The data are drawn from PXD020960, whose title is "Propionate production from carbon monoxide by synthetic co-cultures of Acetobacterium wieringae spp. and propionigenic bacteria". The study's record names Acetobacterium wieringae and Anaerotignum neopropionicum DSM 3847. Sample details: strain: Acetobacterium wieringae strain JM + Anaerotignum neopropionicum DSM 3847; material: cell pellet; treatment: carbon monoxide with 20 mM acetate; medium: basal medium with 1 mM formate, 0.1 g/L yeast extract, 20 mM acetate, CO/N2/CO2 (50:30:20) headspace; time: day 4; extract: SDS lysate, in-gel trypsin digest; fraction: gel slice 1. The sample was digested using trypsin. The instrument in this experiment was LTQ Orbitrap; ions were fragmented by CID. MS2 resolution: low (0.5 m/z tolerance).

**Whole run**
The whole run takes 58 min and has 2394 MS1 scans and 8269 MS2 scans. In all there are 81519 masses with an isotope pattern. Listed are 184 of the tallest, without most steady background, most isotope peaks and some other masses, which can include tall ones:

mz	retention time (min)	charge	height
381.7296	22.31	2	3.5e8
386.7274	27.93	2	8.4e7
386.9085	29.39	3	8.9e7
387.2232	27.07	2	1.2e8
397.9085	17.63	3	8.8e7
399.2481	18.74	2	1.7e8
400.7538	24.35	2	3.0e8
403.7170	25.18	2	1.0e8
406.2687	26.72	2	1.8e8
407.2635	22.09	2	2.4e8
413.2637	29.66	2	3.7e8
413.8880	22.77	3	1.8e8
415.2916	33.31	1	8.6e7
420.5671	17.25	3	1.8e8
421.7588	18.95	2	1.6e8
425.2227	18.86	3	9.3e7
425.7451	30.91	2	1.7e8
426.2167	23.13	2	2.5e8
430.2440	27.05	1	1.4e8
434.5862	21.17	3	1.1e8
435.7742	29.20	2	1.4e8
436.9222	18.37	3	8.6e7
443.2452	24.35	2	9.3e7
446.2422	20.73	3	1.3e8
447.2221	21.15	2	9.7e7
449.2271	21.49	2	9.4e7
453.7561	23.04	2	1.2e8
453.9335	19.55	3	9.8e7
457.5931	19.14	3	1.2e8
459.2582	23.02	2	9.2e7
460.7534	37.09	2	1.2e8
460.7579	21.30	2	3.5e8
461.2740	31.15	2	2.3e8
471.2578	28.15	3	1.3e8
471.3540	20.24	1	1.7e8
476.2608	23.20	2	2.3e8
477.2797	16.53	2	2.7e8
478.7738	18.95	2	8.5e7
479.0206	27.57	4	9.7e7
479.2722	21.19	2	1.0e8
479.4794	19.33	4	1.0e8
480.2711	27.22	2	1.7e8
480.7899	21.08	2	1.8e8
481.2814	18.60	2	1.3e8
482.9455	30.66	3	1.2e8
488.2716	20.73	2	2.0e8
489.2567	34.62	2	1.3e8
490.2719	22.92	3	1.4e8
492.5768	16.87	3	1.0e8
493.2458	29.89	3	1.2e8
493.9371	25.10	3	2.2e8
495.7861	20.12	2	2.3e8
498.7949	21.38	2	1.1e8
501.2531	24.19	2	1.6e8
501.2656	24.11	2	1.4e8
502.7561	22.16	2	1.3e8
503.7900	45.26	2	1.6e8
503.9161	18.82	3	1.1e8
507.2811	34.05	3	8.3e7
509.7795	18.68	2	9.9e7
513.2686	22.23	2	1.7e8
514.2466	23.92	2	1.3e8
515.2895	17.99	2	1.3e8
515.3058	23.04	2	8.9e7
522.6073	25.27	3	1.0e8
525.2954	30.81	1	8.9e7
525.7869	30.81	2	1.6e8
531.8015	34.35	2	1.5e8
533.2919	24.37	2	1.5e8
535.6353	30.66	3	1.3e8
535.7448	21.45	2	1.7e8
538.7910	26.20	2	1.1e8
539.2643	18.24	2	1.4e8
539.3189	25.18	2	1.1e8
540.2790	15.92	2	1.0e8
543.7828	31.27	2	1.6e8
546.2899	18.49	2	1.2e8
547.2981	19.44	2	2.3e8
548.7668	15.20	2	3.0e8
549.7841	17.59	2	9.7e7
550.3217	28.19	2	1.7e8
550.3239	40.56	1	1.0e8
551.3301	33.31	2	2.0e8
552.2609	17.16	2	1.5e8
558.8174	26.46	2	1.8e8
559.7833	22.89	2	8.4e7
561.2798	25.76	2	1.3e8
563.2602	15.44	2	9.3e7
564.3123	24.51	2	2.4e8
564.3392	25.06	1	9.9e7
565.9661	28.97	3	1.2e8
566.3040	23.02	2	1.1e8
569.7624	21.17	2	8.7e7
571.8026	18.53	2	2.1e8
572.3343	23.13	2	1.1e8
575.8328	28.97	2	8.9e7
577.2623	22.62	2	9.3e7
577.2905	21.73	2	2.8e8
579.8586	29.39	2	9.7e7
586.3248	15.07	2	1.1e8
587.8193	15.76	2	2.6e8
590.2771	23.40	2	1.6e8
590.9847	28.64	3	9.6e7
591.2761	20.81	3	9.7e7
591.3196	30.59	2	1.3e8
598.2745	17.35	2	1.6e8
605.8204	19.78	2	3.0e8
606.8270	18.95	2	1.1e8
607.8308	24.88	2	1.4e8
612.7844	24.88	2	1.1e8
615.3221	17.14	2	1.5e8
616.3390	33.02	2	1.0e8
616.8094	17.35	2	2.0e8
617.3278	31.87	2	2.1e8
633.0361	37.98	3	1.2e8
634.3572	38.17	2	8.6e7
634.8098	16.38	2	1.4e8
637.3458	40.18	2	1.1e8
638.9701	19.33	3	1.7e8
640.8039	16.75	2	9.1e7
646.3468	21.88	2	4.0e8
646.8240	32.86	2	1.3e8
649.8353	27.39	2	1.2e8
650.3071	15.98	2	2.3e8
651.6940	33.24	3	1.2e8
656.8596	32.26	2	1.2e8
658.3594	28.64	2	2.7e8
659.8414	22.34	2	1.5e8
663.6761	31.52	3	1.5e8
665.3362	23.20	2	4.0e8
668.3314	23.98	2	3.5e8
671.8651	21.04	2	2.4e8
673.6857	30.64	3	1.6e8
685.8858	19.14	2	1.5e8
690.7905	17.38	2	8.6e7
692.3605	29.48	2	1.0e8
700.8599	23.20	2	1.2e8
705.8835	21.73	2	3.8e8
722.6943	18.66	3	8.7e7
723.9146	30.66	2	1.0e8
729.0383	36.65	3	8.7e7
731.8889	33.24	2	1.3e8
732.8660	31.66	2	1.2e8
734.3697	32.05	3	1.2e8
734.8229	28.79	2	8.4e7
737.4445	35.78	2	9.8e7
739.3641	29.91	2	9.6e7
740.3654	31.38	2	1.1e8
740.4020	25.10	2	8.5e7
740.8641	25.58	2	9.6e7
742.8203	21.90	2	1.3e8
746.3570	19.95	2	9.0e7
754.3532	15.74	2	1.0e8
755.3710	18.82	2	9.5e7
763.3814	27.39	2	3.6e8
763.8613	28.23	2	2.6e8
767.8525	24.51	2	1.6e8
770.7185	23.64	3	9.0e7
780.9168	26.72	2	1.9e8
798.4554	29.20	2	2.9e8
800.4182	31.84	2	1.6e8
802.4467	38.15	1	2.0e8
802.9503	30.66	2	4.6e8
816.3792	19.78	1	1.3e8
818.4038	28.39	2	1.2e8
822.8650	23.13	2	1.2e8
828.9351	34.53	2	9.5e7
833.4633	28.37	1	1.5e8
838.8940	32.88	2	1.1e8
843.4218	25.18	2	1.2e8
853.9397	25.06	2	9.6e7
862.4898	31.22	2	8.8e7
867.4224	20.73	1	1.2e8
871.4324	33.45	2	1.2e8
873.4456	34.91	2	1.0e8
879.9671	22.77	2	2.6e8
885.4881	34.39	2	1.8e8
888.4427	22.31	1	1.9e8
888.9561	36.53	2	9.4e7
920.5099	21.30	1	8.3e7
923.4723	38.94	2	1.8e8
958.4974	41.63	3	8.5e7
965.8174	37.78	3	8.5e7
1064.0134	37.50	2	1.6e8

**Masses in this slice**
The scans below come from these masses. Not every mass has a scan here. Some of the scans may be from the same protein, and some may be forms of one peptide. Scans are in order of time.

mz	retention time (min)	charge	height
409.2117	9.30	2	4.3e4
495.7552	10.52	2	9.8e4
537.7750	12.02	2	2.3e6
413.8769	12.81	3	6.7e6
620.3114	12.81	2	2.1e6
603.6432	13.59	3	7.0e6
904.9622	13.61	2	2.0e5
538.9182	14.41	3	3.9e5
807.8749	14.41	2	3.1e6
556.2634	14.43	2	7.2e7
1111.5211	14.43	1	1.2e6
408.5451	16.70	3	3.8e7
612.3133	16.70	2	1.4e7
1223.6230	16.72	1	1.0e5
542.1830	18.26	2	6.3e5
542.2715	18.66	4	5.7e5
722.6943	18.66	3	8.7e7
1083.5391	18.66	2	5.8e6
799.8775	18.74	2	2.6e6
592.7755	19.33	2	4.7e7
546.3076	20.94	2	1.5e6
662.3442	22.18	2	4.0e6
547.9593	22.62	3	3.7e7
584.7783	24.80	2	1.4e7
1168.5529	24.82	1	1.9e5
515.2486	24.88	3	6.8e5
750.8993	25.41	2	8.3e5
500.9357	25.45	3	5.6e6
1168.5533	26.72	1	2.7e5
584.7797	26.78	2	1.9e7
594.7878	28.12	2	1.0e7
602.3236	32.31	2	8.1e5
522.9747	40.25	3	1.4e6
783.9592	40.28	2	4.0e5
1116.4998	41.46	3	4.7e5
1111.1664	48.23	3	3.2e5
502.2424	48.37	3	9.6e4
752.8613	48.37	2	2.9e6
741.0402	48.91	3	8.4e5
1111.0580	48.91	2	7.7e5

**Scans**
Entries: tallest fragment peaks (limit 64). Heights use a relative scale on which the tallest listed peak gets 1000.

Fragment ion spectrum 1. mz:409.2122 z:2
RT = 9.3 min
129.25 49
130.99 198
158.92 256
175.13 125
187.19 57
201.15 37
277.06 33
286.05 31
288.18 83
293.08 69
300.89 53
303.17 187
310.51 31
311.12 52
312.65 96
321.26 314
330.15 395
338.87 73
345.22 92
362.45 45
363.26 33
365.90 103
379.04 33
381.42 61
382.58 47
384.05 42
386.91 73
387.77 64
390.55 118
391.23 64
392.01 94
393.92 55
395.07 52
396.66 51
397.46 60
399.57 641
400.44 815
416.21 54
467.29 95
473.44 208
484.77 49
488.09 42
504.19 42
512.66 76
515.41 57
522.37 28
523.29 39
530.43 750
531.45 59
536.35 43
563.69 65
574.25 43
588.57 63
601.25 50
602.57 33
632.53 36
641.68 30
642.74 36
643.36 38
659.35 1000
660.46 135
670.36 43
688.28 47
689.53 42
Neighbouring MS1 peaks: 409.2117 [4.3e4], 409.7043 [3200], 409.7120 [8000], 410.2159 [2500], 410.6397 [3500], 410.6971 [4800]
Suggested sequence: SAEGGLQR [99%]
Protein: CO-methylating acetyl-CoA synthase (cdhC, A0A5D0WUM4)
Identified fragments: 659.35 = y6; 400.44 = prec-H2O++; 530.43 = y5; 330.15 = y6++; 321.26 = y6-H2O++; 473.44 = y4; 130.99 = a2; 303.17 = y2; 660.46 = y6 isotope; 175.13 = y1; 365.90 = y7++; 345.22 = b4; 288.18 = b3; 531.45 = y5 isotope; 515.41 = b6; 416.21 = y3; 643.36 = b7

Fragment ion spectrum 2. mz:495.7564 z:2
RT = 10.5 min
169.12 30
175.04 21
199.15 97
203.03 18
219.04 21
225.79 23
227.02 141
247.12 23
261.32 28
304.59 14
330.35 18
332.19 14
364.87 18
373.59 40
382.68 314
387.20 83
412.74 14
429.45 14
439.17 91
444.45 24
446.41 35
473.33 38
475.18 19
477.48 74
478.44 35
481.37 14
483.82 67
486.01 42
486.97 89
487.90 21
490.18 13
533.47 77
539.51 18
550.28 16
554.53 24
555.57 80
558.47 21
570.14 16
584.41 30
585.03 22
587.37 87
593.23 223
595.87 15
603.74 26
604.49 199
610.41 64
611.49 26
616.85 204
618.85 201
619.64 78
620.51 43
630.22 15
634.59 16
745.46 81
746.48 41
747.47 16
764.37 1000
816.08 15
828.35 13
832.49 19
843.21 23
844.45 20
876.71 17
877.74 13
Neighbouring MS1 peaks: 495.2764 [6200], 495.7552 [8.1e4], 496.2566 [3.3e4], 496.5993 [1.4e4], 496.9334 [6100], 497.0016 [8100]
Suggested sequence: LIC[Carbamidomethyl]ASNANK [99%]
Protein: Threonine synthase (thrC, A0A5D0WTP8)
Identified fragments: 764.37 = y7; 382.68 = y7++; 604.49 = y6; 227.02 = b2; 199.15 = a2; 439.17 = y8++; 486.97 = prec-H2O++; 587.37 = y6-NH3; 387.20 = b3; 533.47 = y5; 446.41 = y4; 261.32 = y2

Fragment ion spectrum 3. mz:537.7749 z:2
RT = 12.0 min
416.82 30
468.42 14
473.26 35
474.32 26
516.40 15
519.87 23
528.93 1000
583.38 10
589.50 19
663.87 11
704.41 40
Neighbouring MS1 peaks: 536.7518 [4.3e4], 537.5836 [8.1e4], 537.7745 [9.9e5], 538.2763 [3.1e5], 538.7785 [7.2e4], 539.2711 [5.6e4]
Suggested sequence: ELKDDVAER [99%]
Protein: CO-methylating acetyl-CoA synthase (cdhC, A0A5D0WUM4)
Identified fragments: 528.93 = prec-H2O++; 704.41 = y6; 473.26 = y8++; 416.82 = y7++

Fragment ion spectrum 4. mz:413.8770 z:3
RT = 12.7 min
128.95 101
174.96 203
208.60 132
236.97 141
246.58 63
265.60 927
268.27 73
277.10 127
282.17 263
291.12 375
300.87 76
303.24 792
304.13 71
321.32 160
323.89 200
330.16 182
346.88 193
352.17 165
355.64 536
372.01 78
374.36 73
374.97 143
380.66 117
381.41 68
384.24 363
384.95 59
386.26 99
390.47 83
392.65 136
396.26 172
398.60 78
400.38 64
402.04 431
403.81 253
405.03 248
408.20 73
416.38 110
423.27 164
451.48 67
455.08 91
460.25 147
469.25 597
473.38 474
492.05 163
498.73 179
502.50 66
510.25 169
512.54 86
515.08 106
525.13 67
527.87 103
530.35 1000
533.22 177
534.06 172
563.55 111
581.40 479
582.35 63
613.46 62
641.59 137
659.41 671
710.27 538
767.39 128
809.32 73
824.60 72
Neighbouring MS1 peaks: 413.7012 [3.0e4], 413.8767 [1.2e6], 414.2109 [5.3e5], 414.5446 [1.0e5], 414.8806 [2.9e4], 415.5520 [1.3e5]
Compared with scan 1, the neutral mass is about 422.20 Da heavier. Shared peaks include that scan's y2, y3, y4, y5, y6 and y6++. Shifted by that mass: that scan's b3 to 710.27 (b6 here), b4 to 767.39 (b7 here).
Suggested sequence: KFM[Oxidation]SAEGGLQR [99%]
Protein: CO-methylating acetyl-CoA synthase (cdhC, A0A5D0WUM4)
Identified fragments: 530.35 = y5; 265.60 = y5++; 303.24 = y2; 659.41 = y6; 469.25 = b9++; 710.27 = b6; 355.64 = b6++; 581.40 = b5; 473.38 = y4; 291.12 = b5++; 384.24 = b7++; 282.17 = b5-H2O++; 403.81 = b8-H2O++; 346.88 = b6-H2O++; 330.16 = y6++; 533.22 = b10++; 510.25 = b4; 423.27 = b3; 321.32 = y6-H2O++; 460.25 = b9-H2O++; 767.39 = b7; 416.38 = y3; 400.38 = y8-H2O++; 582.35 = b5 isotope

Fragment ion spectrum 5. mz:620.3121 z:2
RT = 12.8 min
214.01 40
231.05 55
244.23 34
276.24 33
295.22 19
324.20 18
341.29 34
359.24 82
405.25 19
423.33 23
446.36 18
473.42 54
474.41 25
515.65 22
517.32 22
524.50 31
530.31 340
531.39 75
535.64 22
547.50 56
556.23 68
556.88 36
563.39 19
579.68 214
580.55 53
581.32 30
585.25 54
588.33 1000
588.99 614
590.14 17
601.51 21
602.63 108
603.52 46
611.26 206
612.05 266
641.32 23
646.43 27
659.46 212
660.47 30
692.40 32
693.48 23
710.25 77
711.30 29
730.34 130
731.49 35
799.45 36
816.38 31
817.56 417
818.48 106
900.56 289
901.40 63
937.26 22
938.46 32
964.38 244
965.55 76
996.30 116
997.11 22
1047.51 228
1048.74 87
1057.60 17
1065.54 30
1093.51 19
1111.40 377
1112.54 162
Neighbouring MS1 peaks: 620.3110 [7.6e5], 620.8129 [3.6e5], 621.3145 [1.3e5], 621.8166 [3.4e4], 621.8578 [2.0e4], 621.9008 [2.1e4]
Same neutral mass as scan 4, at another charge and at about the same time. Shared peaks include scan 4's b6, y5 and y6.
Suggested sequence: KFM[Oxidation]SAEGGLQR [99%]
Protein: CO-methylating acetyl-CoA synthase (cdhC, A0A5D0WUM4)
Identified fragments: 817.56 = y8; 1111.40 = y10; 530.31 = y5; 612.05 = prec-NH3++; 964.38 = y9; 1047.51 = b10-H2O; 659.46 = y6; 611.26 = prec-H2O++; 1112.54 = y10 isotope; 730.34 = y7; 818.48 = y8 isotope; 710.25 = b6; 965.55 = y9 isotope; 531.39 = y5 isotope; 556.23 = y10++; 799.45 = y8-H2O; 731.49 = y7 isotope; 276.24 = b2; 692.40 = b6-H2O; 660.47 = y6 isotope; 1065.54 = b10; 711.30 = b6 isotope; 641.32 = y6-H2O; 1093.51 = y10-H2O; 405.25 = b3-H2O

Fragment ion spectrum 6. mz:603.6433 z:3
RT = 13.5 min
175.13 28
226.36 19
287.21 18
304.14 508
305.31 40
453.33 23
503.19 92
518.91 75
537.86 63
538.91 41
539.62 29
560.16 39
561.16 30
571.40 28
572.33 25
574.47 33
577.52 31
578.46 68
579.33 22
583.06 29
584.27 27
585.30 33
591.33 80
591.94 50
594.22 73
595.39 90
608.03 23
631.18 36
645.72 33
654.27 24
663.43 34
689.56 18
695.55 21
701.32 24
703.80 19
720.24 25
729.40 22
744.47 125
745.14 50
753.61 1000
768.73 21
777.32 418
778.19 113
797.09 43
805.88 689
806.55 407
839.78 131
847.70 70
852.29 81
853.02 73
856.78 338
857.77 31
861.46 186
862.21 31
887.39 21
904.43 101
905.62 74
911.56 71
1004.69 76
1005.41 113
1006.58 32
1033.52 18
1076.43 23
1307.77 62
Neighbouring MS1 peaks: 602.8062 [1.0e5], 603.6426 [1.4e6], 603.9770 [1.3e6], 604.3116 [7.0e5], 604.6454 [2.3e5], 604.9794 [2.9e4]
Suggested sequence: PTGPNQPIVKGEATDER [99%]
Protein: CO-methylating acetyl-CoA synthase (cdhC, A0A5D0WUM4)
Identified fragments: 753.61 = b15++; 805.88 = y15++; 304.14 = y2; 777.32 = y7; 856.78 = y16++; 744.47 = b15-H2O++; 778.19 = y7 isotope; 904.43 = b9; 503.19 = y9++ or y4-NH3; 595.39 = b6; 591.33 = y5; 1004.69 = y9; 175.13 = y1; 608.03 = y11++

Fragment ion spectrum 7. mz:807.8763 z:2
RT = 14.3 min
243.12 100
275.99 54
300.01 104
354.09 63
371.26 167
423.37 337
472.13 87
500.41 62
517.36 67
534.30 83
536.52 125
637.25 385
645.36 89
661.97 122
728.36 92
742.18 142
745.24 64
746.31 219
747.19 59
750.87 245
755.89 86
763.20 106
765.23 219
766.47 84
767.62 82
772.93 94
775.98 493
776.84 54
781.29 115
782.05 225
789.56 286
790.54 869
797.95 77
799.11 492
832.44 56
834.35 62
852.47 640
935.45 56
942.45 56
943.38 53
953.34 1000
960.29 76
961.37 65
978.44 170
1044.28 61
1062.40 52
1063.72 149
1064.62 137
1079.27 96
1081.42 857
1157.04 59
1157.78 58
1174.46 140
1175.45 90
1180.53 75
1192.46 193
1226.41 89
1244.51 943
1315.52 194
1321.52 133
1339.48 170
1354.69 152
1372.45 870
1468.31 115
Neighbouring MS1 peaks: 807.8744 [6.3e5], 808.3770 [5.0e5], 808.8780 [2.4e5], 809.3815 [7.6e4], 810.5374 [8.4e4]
Suggested sequence: NQGAYQTSQTLM[Oxidation]EK [99%]
Protein: Threonine synthase (thrC, A0A5D0WTP8)
Identified fragments: 953.34 = y8; 1244.51 = y10; 1372.45 = y12; 1081.42 = y9; 852.47 = y7; 799.11 = prec-H2O++; 637.25 = y5; 750.87 = y13++; 746.31 = b7-NH3; 765.23 = y6; 1315.52 = y11; 1192.46 = b11; 1339.48 = b12; 978.44 = b9; 371.26 = b4; 1174.46 = b11-H2O; 1321.52 = b12-H2O; 763.20 = b7; 300.01 = b3; 243.12 = b2; 1079.27 = b10; 1226.41 = y10-H2O; 534.30 = b5; 960.29 = b9-H2O; 745.24 = b7-H2O; 354.09 = b4-NH3; 834.35 = y7-H2O; 935.45 = y8-H2O; 275.99 = y2; 1062.40 = b10-NH3

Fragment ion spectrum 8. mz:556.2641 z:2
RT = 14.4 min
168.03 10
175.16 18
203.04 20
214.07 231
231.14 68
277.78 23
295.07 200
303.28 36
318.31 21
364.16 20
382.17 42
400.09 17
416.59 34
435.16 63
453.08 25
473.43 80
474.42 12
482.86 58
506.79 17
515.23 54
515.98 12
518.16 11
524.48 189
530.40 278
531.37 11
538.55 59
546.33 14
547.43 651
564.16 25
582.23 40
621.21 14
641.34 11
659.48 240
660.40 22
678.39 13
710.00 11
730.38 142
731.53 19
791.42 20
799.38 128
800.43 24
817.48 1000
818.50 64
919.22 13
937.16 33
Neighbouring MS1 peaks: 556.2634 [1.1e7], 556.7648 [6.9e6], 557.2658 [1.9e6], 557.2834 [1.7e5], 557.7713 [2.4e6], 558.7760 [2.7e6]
Against scan 4, this peptide measures about 128.10 Da lighter. Recurring here: that scan's y2, y4, y5 and y6. Shifted by that mass: scan 4's b3 to 295.07 (b2 here), b4 to 382.17 (b3 here), b5 to 453.08 (b4 here), b6 to 582.23 (b5 here).
Suggested sequence: FM[Oxidation]SAEGGLQR [99%]
Protein: CO-methylating acetyl-CoA synthase (cdhC, A0A5D0WUM4)
Identified fragments: 817.48 = y8; 547.43 = prec-H2O++; 530.40 = y5; 659.48 = y6; 295.07 = b2; 730.38 = y7; 799.38 = y8-H2O; 473.43 = y4; 818.50 = y8 isotope; 435.16 = b4-H2O; 482.86 = y9++; 382.17 = b3; 582.23 = b5; 303.28 = y2; 453.08 = b4; 564.16 = b5-H2O; 660.40 = y6 isotope; 731.53 = y7 isotope; 474.42 = y4 isotope; 531.37 = y5 isotope

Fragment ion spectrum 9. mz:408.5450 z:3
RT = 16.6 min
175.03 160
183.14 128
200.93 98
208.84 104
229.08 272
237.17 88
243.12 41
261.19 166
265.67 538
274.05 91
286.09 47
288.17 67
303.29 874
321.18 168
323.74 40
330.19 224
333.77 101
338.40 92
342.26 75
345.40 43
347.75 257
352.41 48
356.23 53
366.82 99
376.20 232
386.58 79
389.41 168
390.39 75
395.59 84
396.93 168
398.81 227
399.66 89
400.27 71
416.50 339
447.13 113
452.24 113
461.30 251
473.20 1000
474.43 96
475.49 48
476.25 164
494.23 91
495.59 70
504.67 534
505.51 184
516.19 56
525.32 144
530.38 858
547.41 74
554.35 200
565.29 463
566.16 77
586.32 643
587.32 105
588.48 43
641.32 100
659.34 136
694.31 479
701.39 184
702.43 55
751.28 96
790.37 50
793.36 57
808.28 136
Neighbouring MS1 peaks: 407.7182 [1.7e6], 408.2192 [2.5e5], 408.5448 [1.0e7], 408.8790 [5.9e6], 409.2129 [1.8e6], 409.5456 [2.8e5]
Relative to scan 4, this peptide measures about 16.00 Da lighter. Shared peaks include that scan's y2, y3, y4, y5, y5++, y6 and y6++. Shifted by that mass, divided by the ion's charge: scan 4's b4 to 494.23, b5 to 565.29, b6 to 694.31, b6++ to 347.75, b7 to 751.28.
Suggested sequence: KFMSAEGGLQR [99%]
Protein: CO-methylating acetyl-CoA synthase (cdhC, A0A5D0WUM4)
Identified fragments: 473.20 = y4; 303.29 = y2; 530.38 = y5; 265.67 = y5++; 694.31 = b6; 565.29 = b5; 416.50 = y3; 347.75 = b6++; 461.30 = b9++; 376.20 = b7++; 330.19 = y6++; 476.25 = b4-H2O; 175.03 = y1; 525.32 = b10++; 808.28 = b8; 659.34 = y6; 208.84 = y3++; 751.28 = b7; 494.23 = b4; 237.17 = y4++; 566.16 = b5 isotope; 400.27 = y8-H2O++; 790.37 = b8-H2O; 286.09 = y2-NH3

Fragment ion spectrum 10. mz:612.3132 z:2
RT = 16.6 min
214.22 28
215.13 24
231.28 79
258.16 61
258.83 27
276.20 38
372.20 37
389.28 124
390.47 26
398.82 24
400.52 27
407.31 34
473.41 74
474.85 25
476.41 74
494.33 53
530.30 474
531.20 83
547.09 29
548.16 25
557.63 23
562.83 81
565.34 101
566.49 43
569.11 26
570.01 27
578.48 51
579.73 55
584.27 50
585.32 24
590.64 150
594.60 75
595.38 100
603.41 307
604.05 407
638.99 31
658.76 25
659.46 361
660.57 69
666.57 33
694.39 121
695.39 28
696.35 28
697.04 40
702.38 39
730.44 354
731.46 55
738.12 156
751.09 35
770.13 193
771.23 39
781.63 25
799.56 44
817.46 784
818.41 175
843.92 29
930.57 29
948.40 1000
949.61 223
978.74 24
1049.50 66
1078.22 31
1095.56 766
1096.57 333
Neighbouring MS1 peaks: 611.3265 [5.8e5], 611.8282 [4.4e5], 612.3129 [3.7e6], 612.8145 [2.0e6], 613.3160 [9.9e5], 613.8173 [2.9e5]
Same neutral mass as scan 9, at another charge and at about the same time. The peaks in common include scan 9's b4, b5, b6, y4, y5 and y6.
Suggested sequence: KFMSAEGGLQR [99%]
Protein: CO-methylating acetyl-CoA synthase (cdhC, A0A5D0WUM4)
Identified fragments: 948.40 = y9; 817.46 = y8; 1095.56 = y10; 530.30 = y5; 659.46 = y6; 730.44 = y7; 1096.57 = y10 isotope; 603.41 = prec-H2O++; 818.41 = y8 isotope; 389.28 = b3-H2O; 694.39 = b6; 565.34 = b5; 531.20 = y5 isotope; 473.41 = y4; 476.41 = b4-H2O; 660.57 = y6 isotope; 1049.50 = b10; 258.16 = b2-H2O; 731.46 = y7 isotope; 494.33 = b4; 799.56 = y8-H2O; 566.49 = b5 isotope; 276.20 = b2; 407.31 = b3; 930.57 = y9-H2O; 695.39 = b6 isotope; 390.47 = b3-H2O isotope; 474.85 = y9++

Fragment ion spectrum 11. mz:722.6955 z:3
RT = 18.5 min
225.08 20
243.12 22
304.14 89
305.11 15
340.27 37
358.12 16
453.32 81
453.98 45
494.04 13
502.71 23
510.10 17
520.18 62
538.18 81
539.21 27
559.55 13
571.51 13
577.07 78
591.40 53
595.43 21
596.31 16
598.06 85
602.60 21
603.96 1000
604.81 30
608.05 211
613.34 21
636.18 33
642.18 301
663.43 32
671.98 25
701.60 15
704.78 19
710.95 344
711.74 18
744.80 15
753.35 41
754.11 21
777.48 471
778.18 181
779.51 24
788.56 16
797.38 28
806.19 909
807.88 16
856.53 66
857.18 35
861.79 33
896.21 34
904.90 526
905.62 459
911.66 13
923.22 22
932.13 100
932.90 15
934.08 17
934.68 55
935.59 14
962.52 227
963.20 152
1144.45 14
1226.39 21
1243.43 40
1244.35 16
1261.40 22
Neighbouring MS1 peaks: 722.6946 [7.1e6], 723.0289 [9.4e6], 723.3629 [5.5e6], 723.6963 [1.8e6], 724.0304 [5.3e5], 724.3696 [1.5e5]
Relative to scan 6, this peptide measures about 357.16 Da heavier. Shared peaks include that scan's y2, y5, y7, y11++, y15++ and y16++. Moved by the same mass, divided by the ion's charge: that scan's b15++ to 932.13 (b18++ here).
Suggested sequence: ELDPTGPNQPIVKGEATDER [99%]
Protein: CO-methylating acetyl-CoA synthase (cdhC, A0A5D0WUM4)
Identified fragments: 603.96 = y17+++; 806.19 = y15++; 904.90 = y17++; 777.48 = y7; 905.62 = y8; 642.18 = y18+++; 962.52 = y18++; 608.05 = y11++; 932.13 = b18++; 304.14 = y2; 453.32 = y8++; 856.53 = y16++; 520.18 = y4; 934.68 = b9-H2O; 591.40 = y5; 340.27 = b3-H2O; 896.21 = y17-H2O++; 671.98 = y12++; 779.51 = b15-H2O++; 923.22 = b18-H2O++; 243.12 = b2; 595.43 = b6-H2O; 613.34 = b6; 935.59 = b9-H2O isotope

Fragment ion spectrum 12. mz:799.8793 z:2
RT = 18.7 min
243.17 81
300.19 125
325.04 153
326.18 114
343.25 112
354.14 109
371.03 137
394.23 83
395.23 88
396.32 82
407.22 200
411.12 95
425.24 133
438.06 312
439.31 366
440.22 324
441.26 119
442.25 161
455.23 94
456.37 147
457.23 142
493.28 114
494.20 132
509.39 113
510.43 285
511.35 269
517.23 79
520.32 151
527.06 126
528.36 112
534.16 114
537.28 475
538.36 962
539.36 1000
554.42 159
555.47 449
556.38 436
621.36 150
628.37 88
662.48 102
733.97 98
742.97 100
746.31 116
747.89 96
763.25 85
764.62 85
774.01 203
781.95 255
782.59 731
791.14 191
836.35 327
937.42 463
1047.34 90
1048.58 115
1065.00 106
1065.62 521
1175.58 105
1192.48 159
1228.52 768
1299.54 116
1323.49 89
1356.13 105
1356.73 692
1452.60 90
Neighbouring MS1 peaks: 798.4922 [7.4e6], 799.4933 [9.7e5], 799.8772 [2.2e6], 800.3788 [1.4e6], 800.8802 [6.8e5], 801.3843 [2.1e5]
Compared with scan 7, the neutral mass is about 15.99 Da lighter. Shared peaks include scan 7's b2, b3, b4, b5, b7 and b11. Shifted by that mass: scan 7's b12 to 1323.49, y5 to 621.36, y7 to 836.35, y8 to 937.42, y9 to 1065.62.
Suggested sequence: NQGAYQTSQTLMEK [99%]
Protein: Threonine synthase (thrC, A0A5D0WTP8)
Identified fragments: 1228.52 = y10; 1356.73 = y12; 1065.62 = y9; 937.42 = y8; 836.35 = y7; 407.22 = y3; 791.14 = prec-H2O++; 1192.48 = b11; 520.32 = y4; 621.36 = y5; 371.03 = b4; 300.19 = b3; 746.31 = b7-NH3; 1299.54 = y11; 1048.58 = y9-NH3; 534.16 = b5; 343.25 = a4; 354.14 = b4-NH3; 1175.58 = b11-NH3; 662.48 = b6; 742.97 = y13++; 1452.60 = b13; 1323.49 = b12; 763.25 = b7; 243.17 = b2; 517.23 = b5-NH3

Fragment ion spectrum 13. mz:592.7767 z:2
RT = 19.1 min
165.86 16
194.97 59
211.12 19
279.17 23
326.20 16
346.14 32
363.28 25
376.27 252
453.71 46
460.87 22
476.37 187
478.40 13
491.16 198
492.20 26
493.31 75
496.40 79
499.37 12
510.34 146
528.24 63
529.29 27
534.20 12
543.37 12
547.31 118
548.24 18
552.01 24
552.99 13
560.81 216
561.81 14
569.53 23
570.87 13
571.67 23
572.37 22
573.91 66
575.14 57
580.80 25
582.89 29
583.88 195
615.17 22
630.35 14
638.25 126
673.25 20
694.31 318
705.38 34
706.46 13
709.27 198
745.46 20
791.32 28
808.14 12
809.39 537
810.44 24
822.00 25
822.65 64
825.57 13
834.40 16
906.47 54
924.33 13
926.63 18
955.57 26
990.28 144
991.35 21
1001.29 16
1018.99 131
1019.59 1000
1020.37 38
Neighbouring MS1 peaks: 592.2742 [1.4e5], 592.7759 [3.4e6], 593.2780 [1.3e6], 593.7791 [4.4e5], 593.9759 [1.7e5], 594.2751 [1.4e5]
Suggested sequence: GHPALAM[Oxidation]DPIM[Oxidation] [99%]
Protein: CO-methylating acetyl-CoA synthase (cdhC, A0A5D0WUM4)
Identified fragments: 1019.59 = b10; 809.39 = b8; 694.31 = b7; 376.27 = y3; 491.16 = y4; 709.27 = y6; 583.88 = prec-H2O++; 476.37 = b5; 510.34 = b10++; 990.28 = y9; 638.25 = y5; 547.31 = b6; 194.97 = b2; 906.47 = b9; 791.32 = b8-H2O; 492.20 = y4 isotope; 363.28 = b4; 810.44 = b8 isotope; 279.17 = y2; 991.35 = y9 isotope; 548.24 = b6 isotope

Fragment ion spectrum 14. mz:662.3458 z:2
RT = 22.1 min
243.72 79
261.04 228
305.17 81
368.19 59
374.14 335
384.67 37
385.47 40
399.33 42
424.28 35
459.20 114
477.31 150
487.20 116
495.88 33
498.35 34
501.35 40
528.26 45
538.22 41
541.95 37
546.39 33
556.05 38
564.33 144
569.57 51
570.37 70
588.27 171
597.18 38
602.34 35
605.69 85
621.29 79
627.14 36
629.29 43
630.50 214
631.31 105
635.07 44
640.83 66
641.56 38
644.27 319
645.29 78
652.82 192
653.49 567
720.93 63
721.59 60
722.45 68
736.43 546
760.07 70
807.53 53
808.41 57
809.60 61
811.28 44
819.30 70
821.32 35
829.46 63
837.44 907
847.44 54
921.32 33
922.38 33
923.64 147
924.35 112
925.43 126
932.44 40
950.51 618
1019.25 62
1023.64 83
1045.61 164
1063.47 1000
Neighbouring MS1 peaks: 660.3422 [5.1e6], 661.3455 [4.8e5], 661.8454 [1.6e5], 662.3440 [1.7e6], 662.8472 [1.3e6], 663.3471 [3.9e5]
Suggested sequence: IM[Oxidation]ILTATSGDTGK [99%]
Protein: Threonine synthase (thrC, A0A5D0WTP8)
Identified fragments: 1063.47 = y11; 837.44 = y9; 950.51 = y10; 653.49 = prec-H2O++; 736.43 = y8; 374.14 = b3; 261.04 = b2; 588.27 = b5; 1045.61 = y11-H2O; 477.31 = y5; 564.33 = y6; 487.20 = b4; 459.20 = a4 or y5-H2O; 605.69 = y12++; 305.17 = y3; 570.37 = b5-H2O; 829.46 = b8-H2O; 847.44 = b8; 932.44 = y10-H2O

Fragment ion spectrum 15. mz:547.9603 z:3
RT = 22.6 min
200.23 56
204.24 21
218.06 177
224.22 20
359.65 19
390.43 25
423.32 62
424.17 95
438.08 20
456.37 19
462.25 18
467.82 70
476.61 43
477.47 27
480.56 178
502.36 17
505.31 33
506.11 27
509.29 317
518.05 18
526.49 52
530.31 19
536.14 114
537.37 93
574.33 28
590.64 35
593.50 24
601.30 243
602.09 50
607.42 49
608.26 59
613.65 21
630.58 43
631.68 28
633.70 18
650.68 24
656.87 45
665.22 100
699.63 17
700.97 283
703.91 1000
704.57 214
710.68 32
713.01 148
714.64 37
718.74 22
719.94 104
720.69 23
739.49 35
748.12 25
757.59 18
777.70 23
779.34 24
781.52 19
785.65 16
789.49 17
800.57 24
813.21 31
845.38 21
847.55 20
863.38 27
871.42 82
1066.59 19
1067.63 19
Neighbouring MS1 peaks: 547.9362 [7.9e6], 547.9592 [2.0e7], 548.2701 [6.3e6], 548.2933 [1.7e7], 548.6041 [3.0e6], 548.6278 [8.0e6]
Suggested sequence: unassigned

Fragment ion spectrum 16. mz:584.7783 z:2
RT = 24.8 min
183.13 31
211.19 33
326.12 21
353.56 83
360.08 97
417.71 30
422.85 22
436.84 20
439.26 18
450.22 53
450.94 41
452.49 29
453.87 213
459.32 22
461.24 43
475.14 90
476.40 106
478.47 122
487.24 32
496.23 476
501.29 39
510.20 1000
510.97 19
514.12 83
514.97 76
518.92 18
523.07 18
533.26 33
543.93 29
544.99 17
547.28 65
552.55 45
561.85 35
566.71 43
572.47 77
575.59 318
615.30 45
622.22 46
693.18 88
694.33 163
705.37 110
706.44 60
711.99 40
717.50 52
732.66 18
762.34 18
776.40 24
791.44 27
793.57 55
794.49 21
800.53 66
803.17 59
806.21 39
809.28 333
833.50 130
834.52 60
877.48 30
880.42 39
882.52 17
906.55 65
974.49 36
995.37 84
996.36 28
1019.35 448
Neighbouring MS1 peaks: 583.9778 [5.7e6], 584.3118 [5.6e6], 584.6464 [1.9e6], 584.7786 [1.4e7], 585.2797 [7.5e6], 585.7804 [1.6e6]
Compared with scan 13, this peptide measures about 16.00 Da lighter. The peaks in common include that scan's b6, b7, b8, b10 and b10++. Moved by the same mass: scan 13's y3 to 360.08, y4 to 475.14, y5 to 622.22, y6 to 693.18, y9 to 974.49.
Suggested sequence: GHPALAM[Oxidation]DPIM [99%]
Protein: CO-methylating acetyl-CoA synthase (cdhC, A0A5D0WUM4)
Identified fragments: 510.20 = b10++; 1019.35 = b10; 809.28 = b8; 575.59 = prec-H2O++; 453.87 = b9++; 694.33 = b7; 360.08 = y3; 475.14 = y4; 693.18 = y6; 547.28 = b6; 622.22 = y5; 974.49 = y9; 877.48 = y8

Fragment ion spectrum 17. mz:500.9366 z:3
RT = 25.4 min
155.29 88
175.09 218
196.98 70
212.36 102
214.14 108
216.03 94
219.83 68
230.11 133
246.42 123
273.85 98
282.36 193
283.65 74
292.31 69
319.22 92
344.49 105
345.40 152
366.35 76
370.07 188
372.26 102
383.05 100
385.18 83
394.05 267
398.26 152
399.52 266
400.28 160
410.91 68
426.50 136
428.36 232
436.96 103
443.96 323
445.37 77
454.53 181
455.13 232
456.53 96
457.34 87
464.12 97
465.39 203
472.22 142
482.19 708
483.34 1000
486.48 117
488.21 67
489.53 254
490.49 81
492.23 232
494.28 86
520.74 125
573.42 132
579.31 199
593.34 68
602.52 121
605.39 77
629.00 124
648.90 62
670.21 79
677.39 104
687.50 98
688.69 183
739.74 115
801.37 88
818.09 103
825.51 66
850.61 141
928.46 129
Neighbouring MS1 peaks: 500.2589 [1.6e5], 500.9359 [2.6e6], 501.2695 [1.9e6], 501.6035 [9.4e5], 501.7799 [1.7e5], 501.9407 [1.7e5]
Suggested sequence: LGRWDSVNEVVAR [99%]
Protein: CO-methylating acetyl-CoA synthase (cdhC, A0A5D0WUM4)
Identified fragments: 443.96 = y4; 394.05 = y7++; 175.09 = y1; 345.40 = y3; 573.42 = y5; 928.46 = b8; 344.49 = y6++; 687.50 = y6

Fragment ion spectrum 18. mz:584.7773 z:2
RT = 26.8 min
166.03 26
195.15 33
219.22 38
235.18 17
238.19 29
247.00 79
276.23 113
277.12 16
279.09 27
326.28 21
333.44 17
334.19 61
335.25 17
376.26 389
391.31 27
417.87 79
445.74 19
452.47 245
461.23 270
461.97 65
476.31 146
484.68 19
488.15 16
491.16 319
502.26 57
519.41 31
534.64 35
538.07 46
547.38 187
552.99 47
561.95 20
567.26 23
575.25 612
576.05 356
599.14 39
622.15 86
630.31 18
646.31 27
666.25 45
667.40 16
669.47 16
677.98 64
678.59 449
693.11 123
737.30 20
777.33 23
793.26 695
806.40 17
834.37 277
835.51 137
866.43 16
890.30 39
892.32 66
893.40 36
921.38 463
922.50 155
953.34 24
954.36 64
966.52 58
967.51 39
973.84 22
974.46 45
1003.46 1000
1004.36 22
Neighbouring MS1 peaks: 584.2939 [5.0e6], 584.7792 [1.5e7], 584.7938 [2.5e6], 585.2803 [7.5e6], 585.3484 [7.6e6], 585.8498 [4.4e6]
The same precursor as scan 16, but 2 min later. A modification may sit on another residue here, which would move the fragments between the two sites. Shared peaks include that scan's b6, y5, y6 and y9.
Suggested sequence: GHPALAMDPIM[Oxidation] [99%]
Protein: CO-methylating acetyl-CoA synthase (cdhC, A0A5D0WUM4)
Identified fragments: 1003.46 = b10; 793.26 = b8; 376.26 = y3; 491.16 = y4; 547.38 = b6; 476.31 = b5; 693.11 = y6; 622.15 = y5; 974.46 = y9; 890.30 = b9; 195.15 = b2; 279.09 = y2; 166.03 = y1; 1004.36 = b10 isotope

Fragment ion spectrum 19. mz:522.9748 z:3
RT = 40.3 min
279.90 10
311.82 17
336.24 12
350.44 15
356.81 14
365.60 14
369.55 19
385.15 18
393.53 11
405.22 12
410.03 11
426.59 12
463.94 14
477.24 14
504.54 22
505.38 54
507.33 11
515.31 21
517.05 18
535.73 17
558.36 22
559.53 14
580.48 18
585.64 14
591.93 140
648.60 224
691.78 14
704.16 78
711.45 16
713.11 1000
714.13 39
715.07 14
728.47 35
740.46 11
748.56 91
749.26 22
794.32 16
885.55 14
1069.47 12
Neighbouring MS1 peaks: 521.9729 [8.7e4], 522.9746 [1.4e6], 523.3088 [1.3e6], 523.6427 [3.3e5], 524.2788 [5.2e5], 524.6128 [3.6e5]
Suggested sequence: AAELLELVGLPDKAK [99%]
Protein: ATP-binding cassette domain-containing protein (LNN31_01605, A0ABY6HMJ2)
Identified fragments: 713.11 = y13++; 648.60 = y12++; 591.93 = y11++; 748.56 = y14++; 704.16 = y13-H2O++; 505.38 = b10++; 728.47 = y7; 558.36 = y5

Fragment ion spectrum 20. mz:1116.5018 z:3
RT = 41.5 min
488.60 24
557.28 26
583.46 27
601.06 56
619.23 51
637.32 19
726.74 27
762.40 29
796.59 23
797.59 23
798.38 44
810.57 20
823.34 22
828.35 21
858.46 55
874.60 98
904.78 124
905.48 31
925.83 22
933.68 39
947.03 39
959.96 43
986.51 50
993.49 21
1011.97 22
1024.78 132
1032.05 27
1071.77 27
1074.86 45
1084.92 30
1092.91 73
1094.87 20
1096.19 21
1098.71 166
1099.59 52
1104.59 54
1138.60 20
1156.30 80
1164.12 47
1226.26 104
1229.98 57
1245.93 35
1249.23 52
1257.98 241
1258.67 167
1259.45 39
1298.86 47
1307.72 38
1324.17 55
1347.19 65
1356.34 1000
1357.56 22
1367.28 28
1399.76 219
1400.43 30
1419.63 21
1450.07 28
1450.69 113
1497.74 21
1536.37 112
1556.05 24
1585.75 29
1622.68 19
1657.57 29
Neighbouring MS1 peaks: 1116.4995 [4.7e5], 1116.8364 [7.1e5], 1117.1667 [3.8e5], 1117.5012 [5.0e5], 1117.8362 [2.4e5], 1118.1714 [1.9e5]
Suggested sequence: EFGDTSPVGM[Oxidation]TFGELASM[Oxidation]TGGGVQTPGFMGHGR [75%]; else EFGDTSPVGMTFGELASM[Oxidation]TGGGVQTPGFM[Oxidation]GHGR [10%]; else anything else [15%]
The doubt is over which residue is modified.
Protein: CO-methylating acetyl-CoA synthase (cdhC, A0A5D0WUM4)
Identified fragments (top candidate): 1356.34 = y27++; 1257.98 = y25++; 1399.76 = y28++; 1024.78 = b20++ or y31+++; 904.78 = y27+++; 1536.37 = y31++; 1156.30 = y23++; 858.46 = y8; 619.23 = b6-H2O; 1307.72 = y26++; 1450.07 = y29++; 1032.05 = y21++; 557.28 = y5; 828.35 = b16++; 1138.60 = b11; 637.32 = b6

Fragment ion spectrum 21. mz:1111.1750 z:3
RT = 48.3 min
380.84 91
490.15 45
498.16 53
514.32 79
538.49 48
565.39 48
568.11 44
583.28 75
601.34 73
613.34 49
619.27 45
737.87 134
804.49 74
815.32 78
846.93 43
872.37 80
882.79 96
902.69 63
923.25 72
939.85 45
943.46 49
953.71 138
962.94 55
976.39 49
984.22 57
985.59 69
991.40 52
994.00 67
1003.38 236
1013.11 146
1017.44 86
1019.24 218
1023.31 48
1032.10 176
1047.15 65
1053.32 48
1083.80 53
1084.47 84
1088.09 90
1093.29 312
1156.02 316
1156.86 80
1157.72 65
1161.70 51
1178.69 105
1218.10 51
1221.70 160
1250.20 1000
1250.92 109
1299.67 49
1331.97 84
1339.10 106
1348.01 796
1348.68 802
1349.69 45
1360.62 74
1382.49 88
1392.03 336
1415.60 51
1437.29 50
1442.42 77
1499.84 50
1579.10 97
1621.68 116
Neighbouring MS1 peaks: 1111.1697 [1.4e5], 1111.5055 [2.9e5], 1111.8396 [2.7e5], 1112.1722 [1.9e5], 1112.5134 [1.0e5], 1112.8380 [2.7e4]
Suggested sequence: EFGDTSPVGMTFGELASMTGGGVQTPGFM[Oxidation]GHGR [80%]; else EFGDTSPVGMTFGELASM[Oxidation]TGGGVQTPGFMGHGR [5%]
The doubt is over which residue is modified.
Protein: CO-methylating acetyl-CoA synthase (cdhC, A0A5D0WUM4)
Identified fragments (top candidate): 1250.20 = y25++; 1348.01 = y27++; 1392.03 = y28++; 1156.02 = y23++; 1003.38 = b10-H2O or y20++; 1019.24 = y31+++; 1032.10 = y21++; 1221.70 = y24++; 1621.68 = b16-H2O; 1339.10 = y27-H2O++; 1579.10 = b32++; 882.79 = y18++; 872.37 = b9-H2O; 815.32 = b8-H2O; 1442.42 = y29++; 1499.84 = y30++; 619.27 = b6-H2O; 846.93 = y17++

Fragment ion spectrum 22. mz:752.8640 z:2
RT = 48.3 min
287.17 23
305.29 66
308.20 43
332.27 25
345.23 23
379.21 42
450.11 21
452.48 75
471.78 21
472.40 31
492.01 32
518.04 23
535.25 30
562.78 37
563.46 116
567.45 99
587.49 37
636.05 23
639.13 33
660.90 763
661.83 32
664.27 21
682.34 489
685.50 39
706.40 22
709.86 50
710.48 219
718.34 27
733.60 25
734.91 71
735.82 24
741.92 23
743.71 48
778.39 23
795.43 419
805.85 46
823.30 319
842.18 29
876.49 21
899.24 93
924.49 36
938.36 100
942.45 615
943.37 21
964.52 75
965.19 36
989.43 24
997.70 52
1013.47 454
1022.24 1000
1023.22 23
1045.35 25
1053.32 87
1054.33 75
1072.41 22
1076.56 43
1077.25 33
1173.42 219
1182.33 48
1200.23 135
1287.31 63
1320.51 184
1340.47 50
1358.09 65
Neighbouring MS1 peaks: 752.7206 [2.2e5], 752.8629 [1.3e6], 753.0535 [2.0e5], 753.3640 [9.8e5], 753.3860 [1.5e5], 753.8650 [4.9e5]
Suggested sequence: AIFC[Carbamidomethyl]AFLDDFSAK [99%]
Protein: Threonine synthase (thrC, A0A5D0WTP8)
Identified fragments: 660.90 = y11++; 942.45 = y8; 682.34 = y6; 1013.47 = y9; 795.43 = y7; 823.30 = b7; 710.48 = b6; 1173.42 = y10; 1320.51 = y11; 1200.23 = b10; 563.46 = b5; 938.36 = b8; 567.45 = y5; 1053.32 = b9; 305.29 = y3; 1340.47 = b12-H2O; 924.49 = y8-H2O; 535.25 = a5; 332.27 = b3; 778.39 = y7-NH3; 287.17 = y3-H2O; 664.27 = y6-H2O; 943.37 = y8 isotope; 471.78 = y8++

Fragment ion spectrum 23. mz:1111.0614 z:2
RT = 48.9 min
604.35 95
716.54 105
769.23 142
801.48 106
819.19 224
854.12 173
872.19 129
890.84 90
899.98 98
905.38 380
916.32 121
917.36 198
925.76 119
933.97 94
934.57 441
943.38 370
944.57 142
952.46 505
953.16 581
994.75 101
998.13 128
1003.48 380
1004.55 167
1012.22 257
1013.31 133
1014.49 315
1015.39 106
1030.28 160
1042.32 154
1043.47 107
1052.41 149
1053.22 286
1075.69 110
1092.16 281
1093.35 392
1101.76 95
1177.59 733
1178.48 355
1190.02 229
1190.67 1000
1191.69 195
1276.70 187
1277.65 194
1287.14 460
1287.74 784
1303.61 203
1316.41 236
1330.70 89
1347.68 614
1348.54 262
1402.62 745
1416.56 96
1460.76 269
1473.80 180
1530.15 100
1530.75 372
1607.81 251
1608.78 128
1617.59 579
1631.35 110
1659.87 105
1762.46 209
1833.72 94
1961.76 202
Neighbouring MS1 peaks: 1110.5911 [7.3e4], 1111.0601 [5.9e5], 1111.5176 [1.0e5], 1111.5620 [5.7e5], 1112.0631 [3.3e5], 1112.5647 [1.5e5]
Suggested sequence: LLYDVSGADPDAVSDLMAQLK [99%]
Protein: Threonine synthase (thrC, A0A5D0WTP8)
Identified fragments: 1190.67 = y11; 1287.74 = y12; 1402.62 = y13; 1617.59 = y16; 934.57 = b9; 905.38 = y8; 1530.75 = y15; 1316.41 = b13; 819.19 = b8; 1961.76 = b19; 1191.69 = y11 isotope; 1473.80 = y14; 998.13 = y19++; 916.32 = b9-H2O or y18++; 1075.69 = y10; 801.48 = b8-H2O or y7-NH3; 604.35 = b5; 1833.72 = b18

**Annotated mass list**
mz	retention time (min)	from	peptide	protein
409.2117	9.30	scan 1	SAEGGLQR	cdhC
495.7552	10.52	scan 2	LIC[Carbamidomethyl]ASNANK	thrC
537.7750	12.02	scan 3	ELKDDVAER	cdhC
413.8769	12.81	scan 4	KFM[Oxidation]SAEGGLQR	cdhC
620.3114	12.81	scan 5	KFM[Oxidation]SAEGGLQR	cdhC
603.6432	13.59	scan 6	PTGPNQPIVKGEATDER	cdhC
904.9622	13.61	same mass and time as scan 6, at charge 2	PTGPNQPIVKGEATDER	cdhC
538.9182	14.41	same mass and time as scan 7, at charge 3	NQGAYQTSQTLM[Oxidation]EK	thrC
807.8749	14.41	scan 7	NQGAYQTSQTLM[Oxidation]EK	thrC
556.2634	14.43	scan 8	FM[Oxidation]SAEGGLQR	cdhC
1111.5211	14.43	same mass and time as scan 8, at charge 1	FM[Oxidation]SAEGGLQR	cdhC
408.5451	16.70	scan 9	KFMSAEGGLQR	cdhC
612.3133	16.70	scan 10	KFMSAEGGLQR	cdhC
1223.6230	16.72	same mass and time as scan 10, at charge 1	KFMSAEGGLQR	cdhC
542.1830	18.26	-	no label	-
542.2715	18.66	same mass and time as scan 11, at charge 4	ELDPTGPNQPIVKGEATDER	cdhC
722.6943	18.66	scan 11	ELDPTGPNQPIVKGEATDER	cdhC
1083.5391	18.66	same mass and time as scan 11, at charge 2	ELDPTGPNQPIVKGEATDER	cdhC
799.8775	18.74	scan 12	NQGAYQTSQTLMEK	thrC
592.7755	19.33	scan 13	GHPALAM[Oxidation]DPIM[Oxidation]	cdhC
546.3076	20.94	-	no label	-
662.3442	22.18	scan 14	IM[Oxidation]ILTATSGDTGK	thrC
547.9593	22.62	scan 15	no label	-
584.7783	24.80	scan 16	GHPALAM[Oxidation]DPIM	cdhC
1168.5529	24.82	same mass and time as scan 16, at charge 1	GHPALAM[Oxidation]DPIM	cdhC
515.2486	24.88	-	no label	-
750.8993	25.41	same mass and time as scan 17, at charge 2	LGRWDSVNEVVAR	cdhC
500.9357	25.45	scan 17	LGRWDSVNEVVAR	cdhC
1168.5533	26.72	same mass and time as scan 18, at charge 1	GHPALAMDPIM[Oxidation]	cdhC
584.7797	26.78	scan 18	GHPALAMDPIM[Oxidation]	cdhC
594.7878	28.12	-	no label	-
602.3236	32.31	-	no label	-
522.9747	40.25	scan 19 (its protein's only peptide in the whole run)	AAELLELVGLPDKAK	ATP-binding cassette domain-containing protein (A0ABY6HMJ2) (rests on one peptide)
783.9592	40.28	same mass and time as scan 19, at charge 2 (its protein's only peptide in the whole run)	AAELLELVGLPDKAK	ATP-binding cassette domain-containing protein (A0ABY6HMJ2) (rests on one peptide)
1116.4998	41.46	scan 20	EFGDTSPVGM[Oxidation]TFGELASM[Oxidation]TGGGVQTPGFMGHGR (site uncertain)	cdhC
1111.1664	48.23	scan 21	EFGDTSPVGMTFGELASMTGGGVQTPGFM[Oxidation]GHGR (site uncertain)	cdhC
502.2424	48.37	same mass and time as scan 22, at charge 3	AIFC[Carbamidomethyl]AFLDDFSAK	thrC
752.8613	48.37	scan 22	AIFC[Carbamidomethyl]AFLDDFSAK	thrC
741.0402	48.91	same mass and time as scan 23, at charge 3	LLYDVSGADPDAVSDLMAQLK	thrC
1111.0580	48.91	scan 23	LLYDVSGADPDAVSDLMAQLK	thrC

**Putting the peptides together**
- Scans 1, 3, 4, 5, 6, 8, 9, 10, 11, 13, 16, 17, 18, 20 and 21: 9 peptides of CO-methylating acetyl-CoA synthase (cdhC, A0A5D0WUM4). These scans cover residues 536-568, 612-644, 651-661, 668-676 and 714-724 of its 724 residues.
- Scans 2, 7, 12, 14, 22 and 23: 5 peptides of Threonine synthase (thrC, A0A5D0WTP8). These scans cover residues 58-70, 137-149, 289-297 and 333-367 of its 501 residues.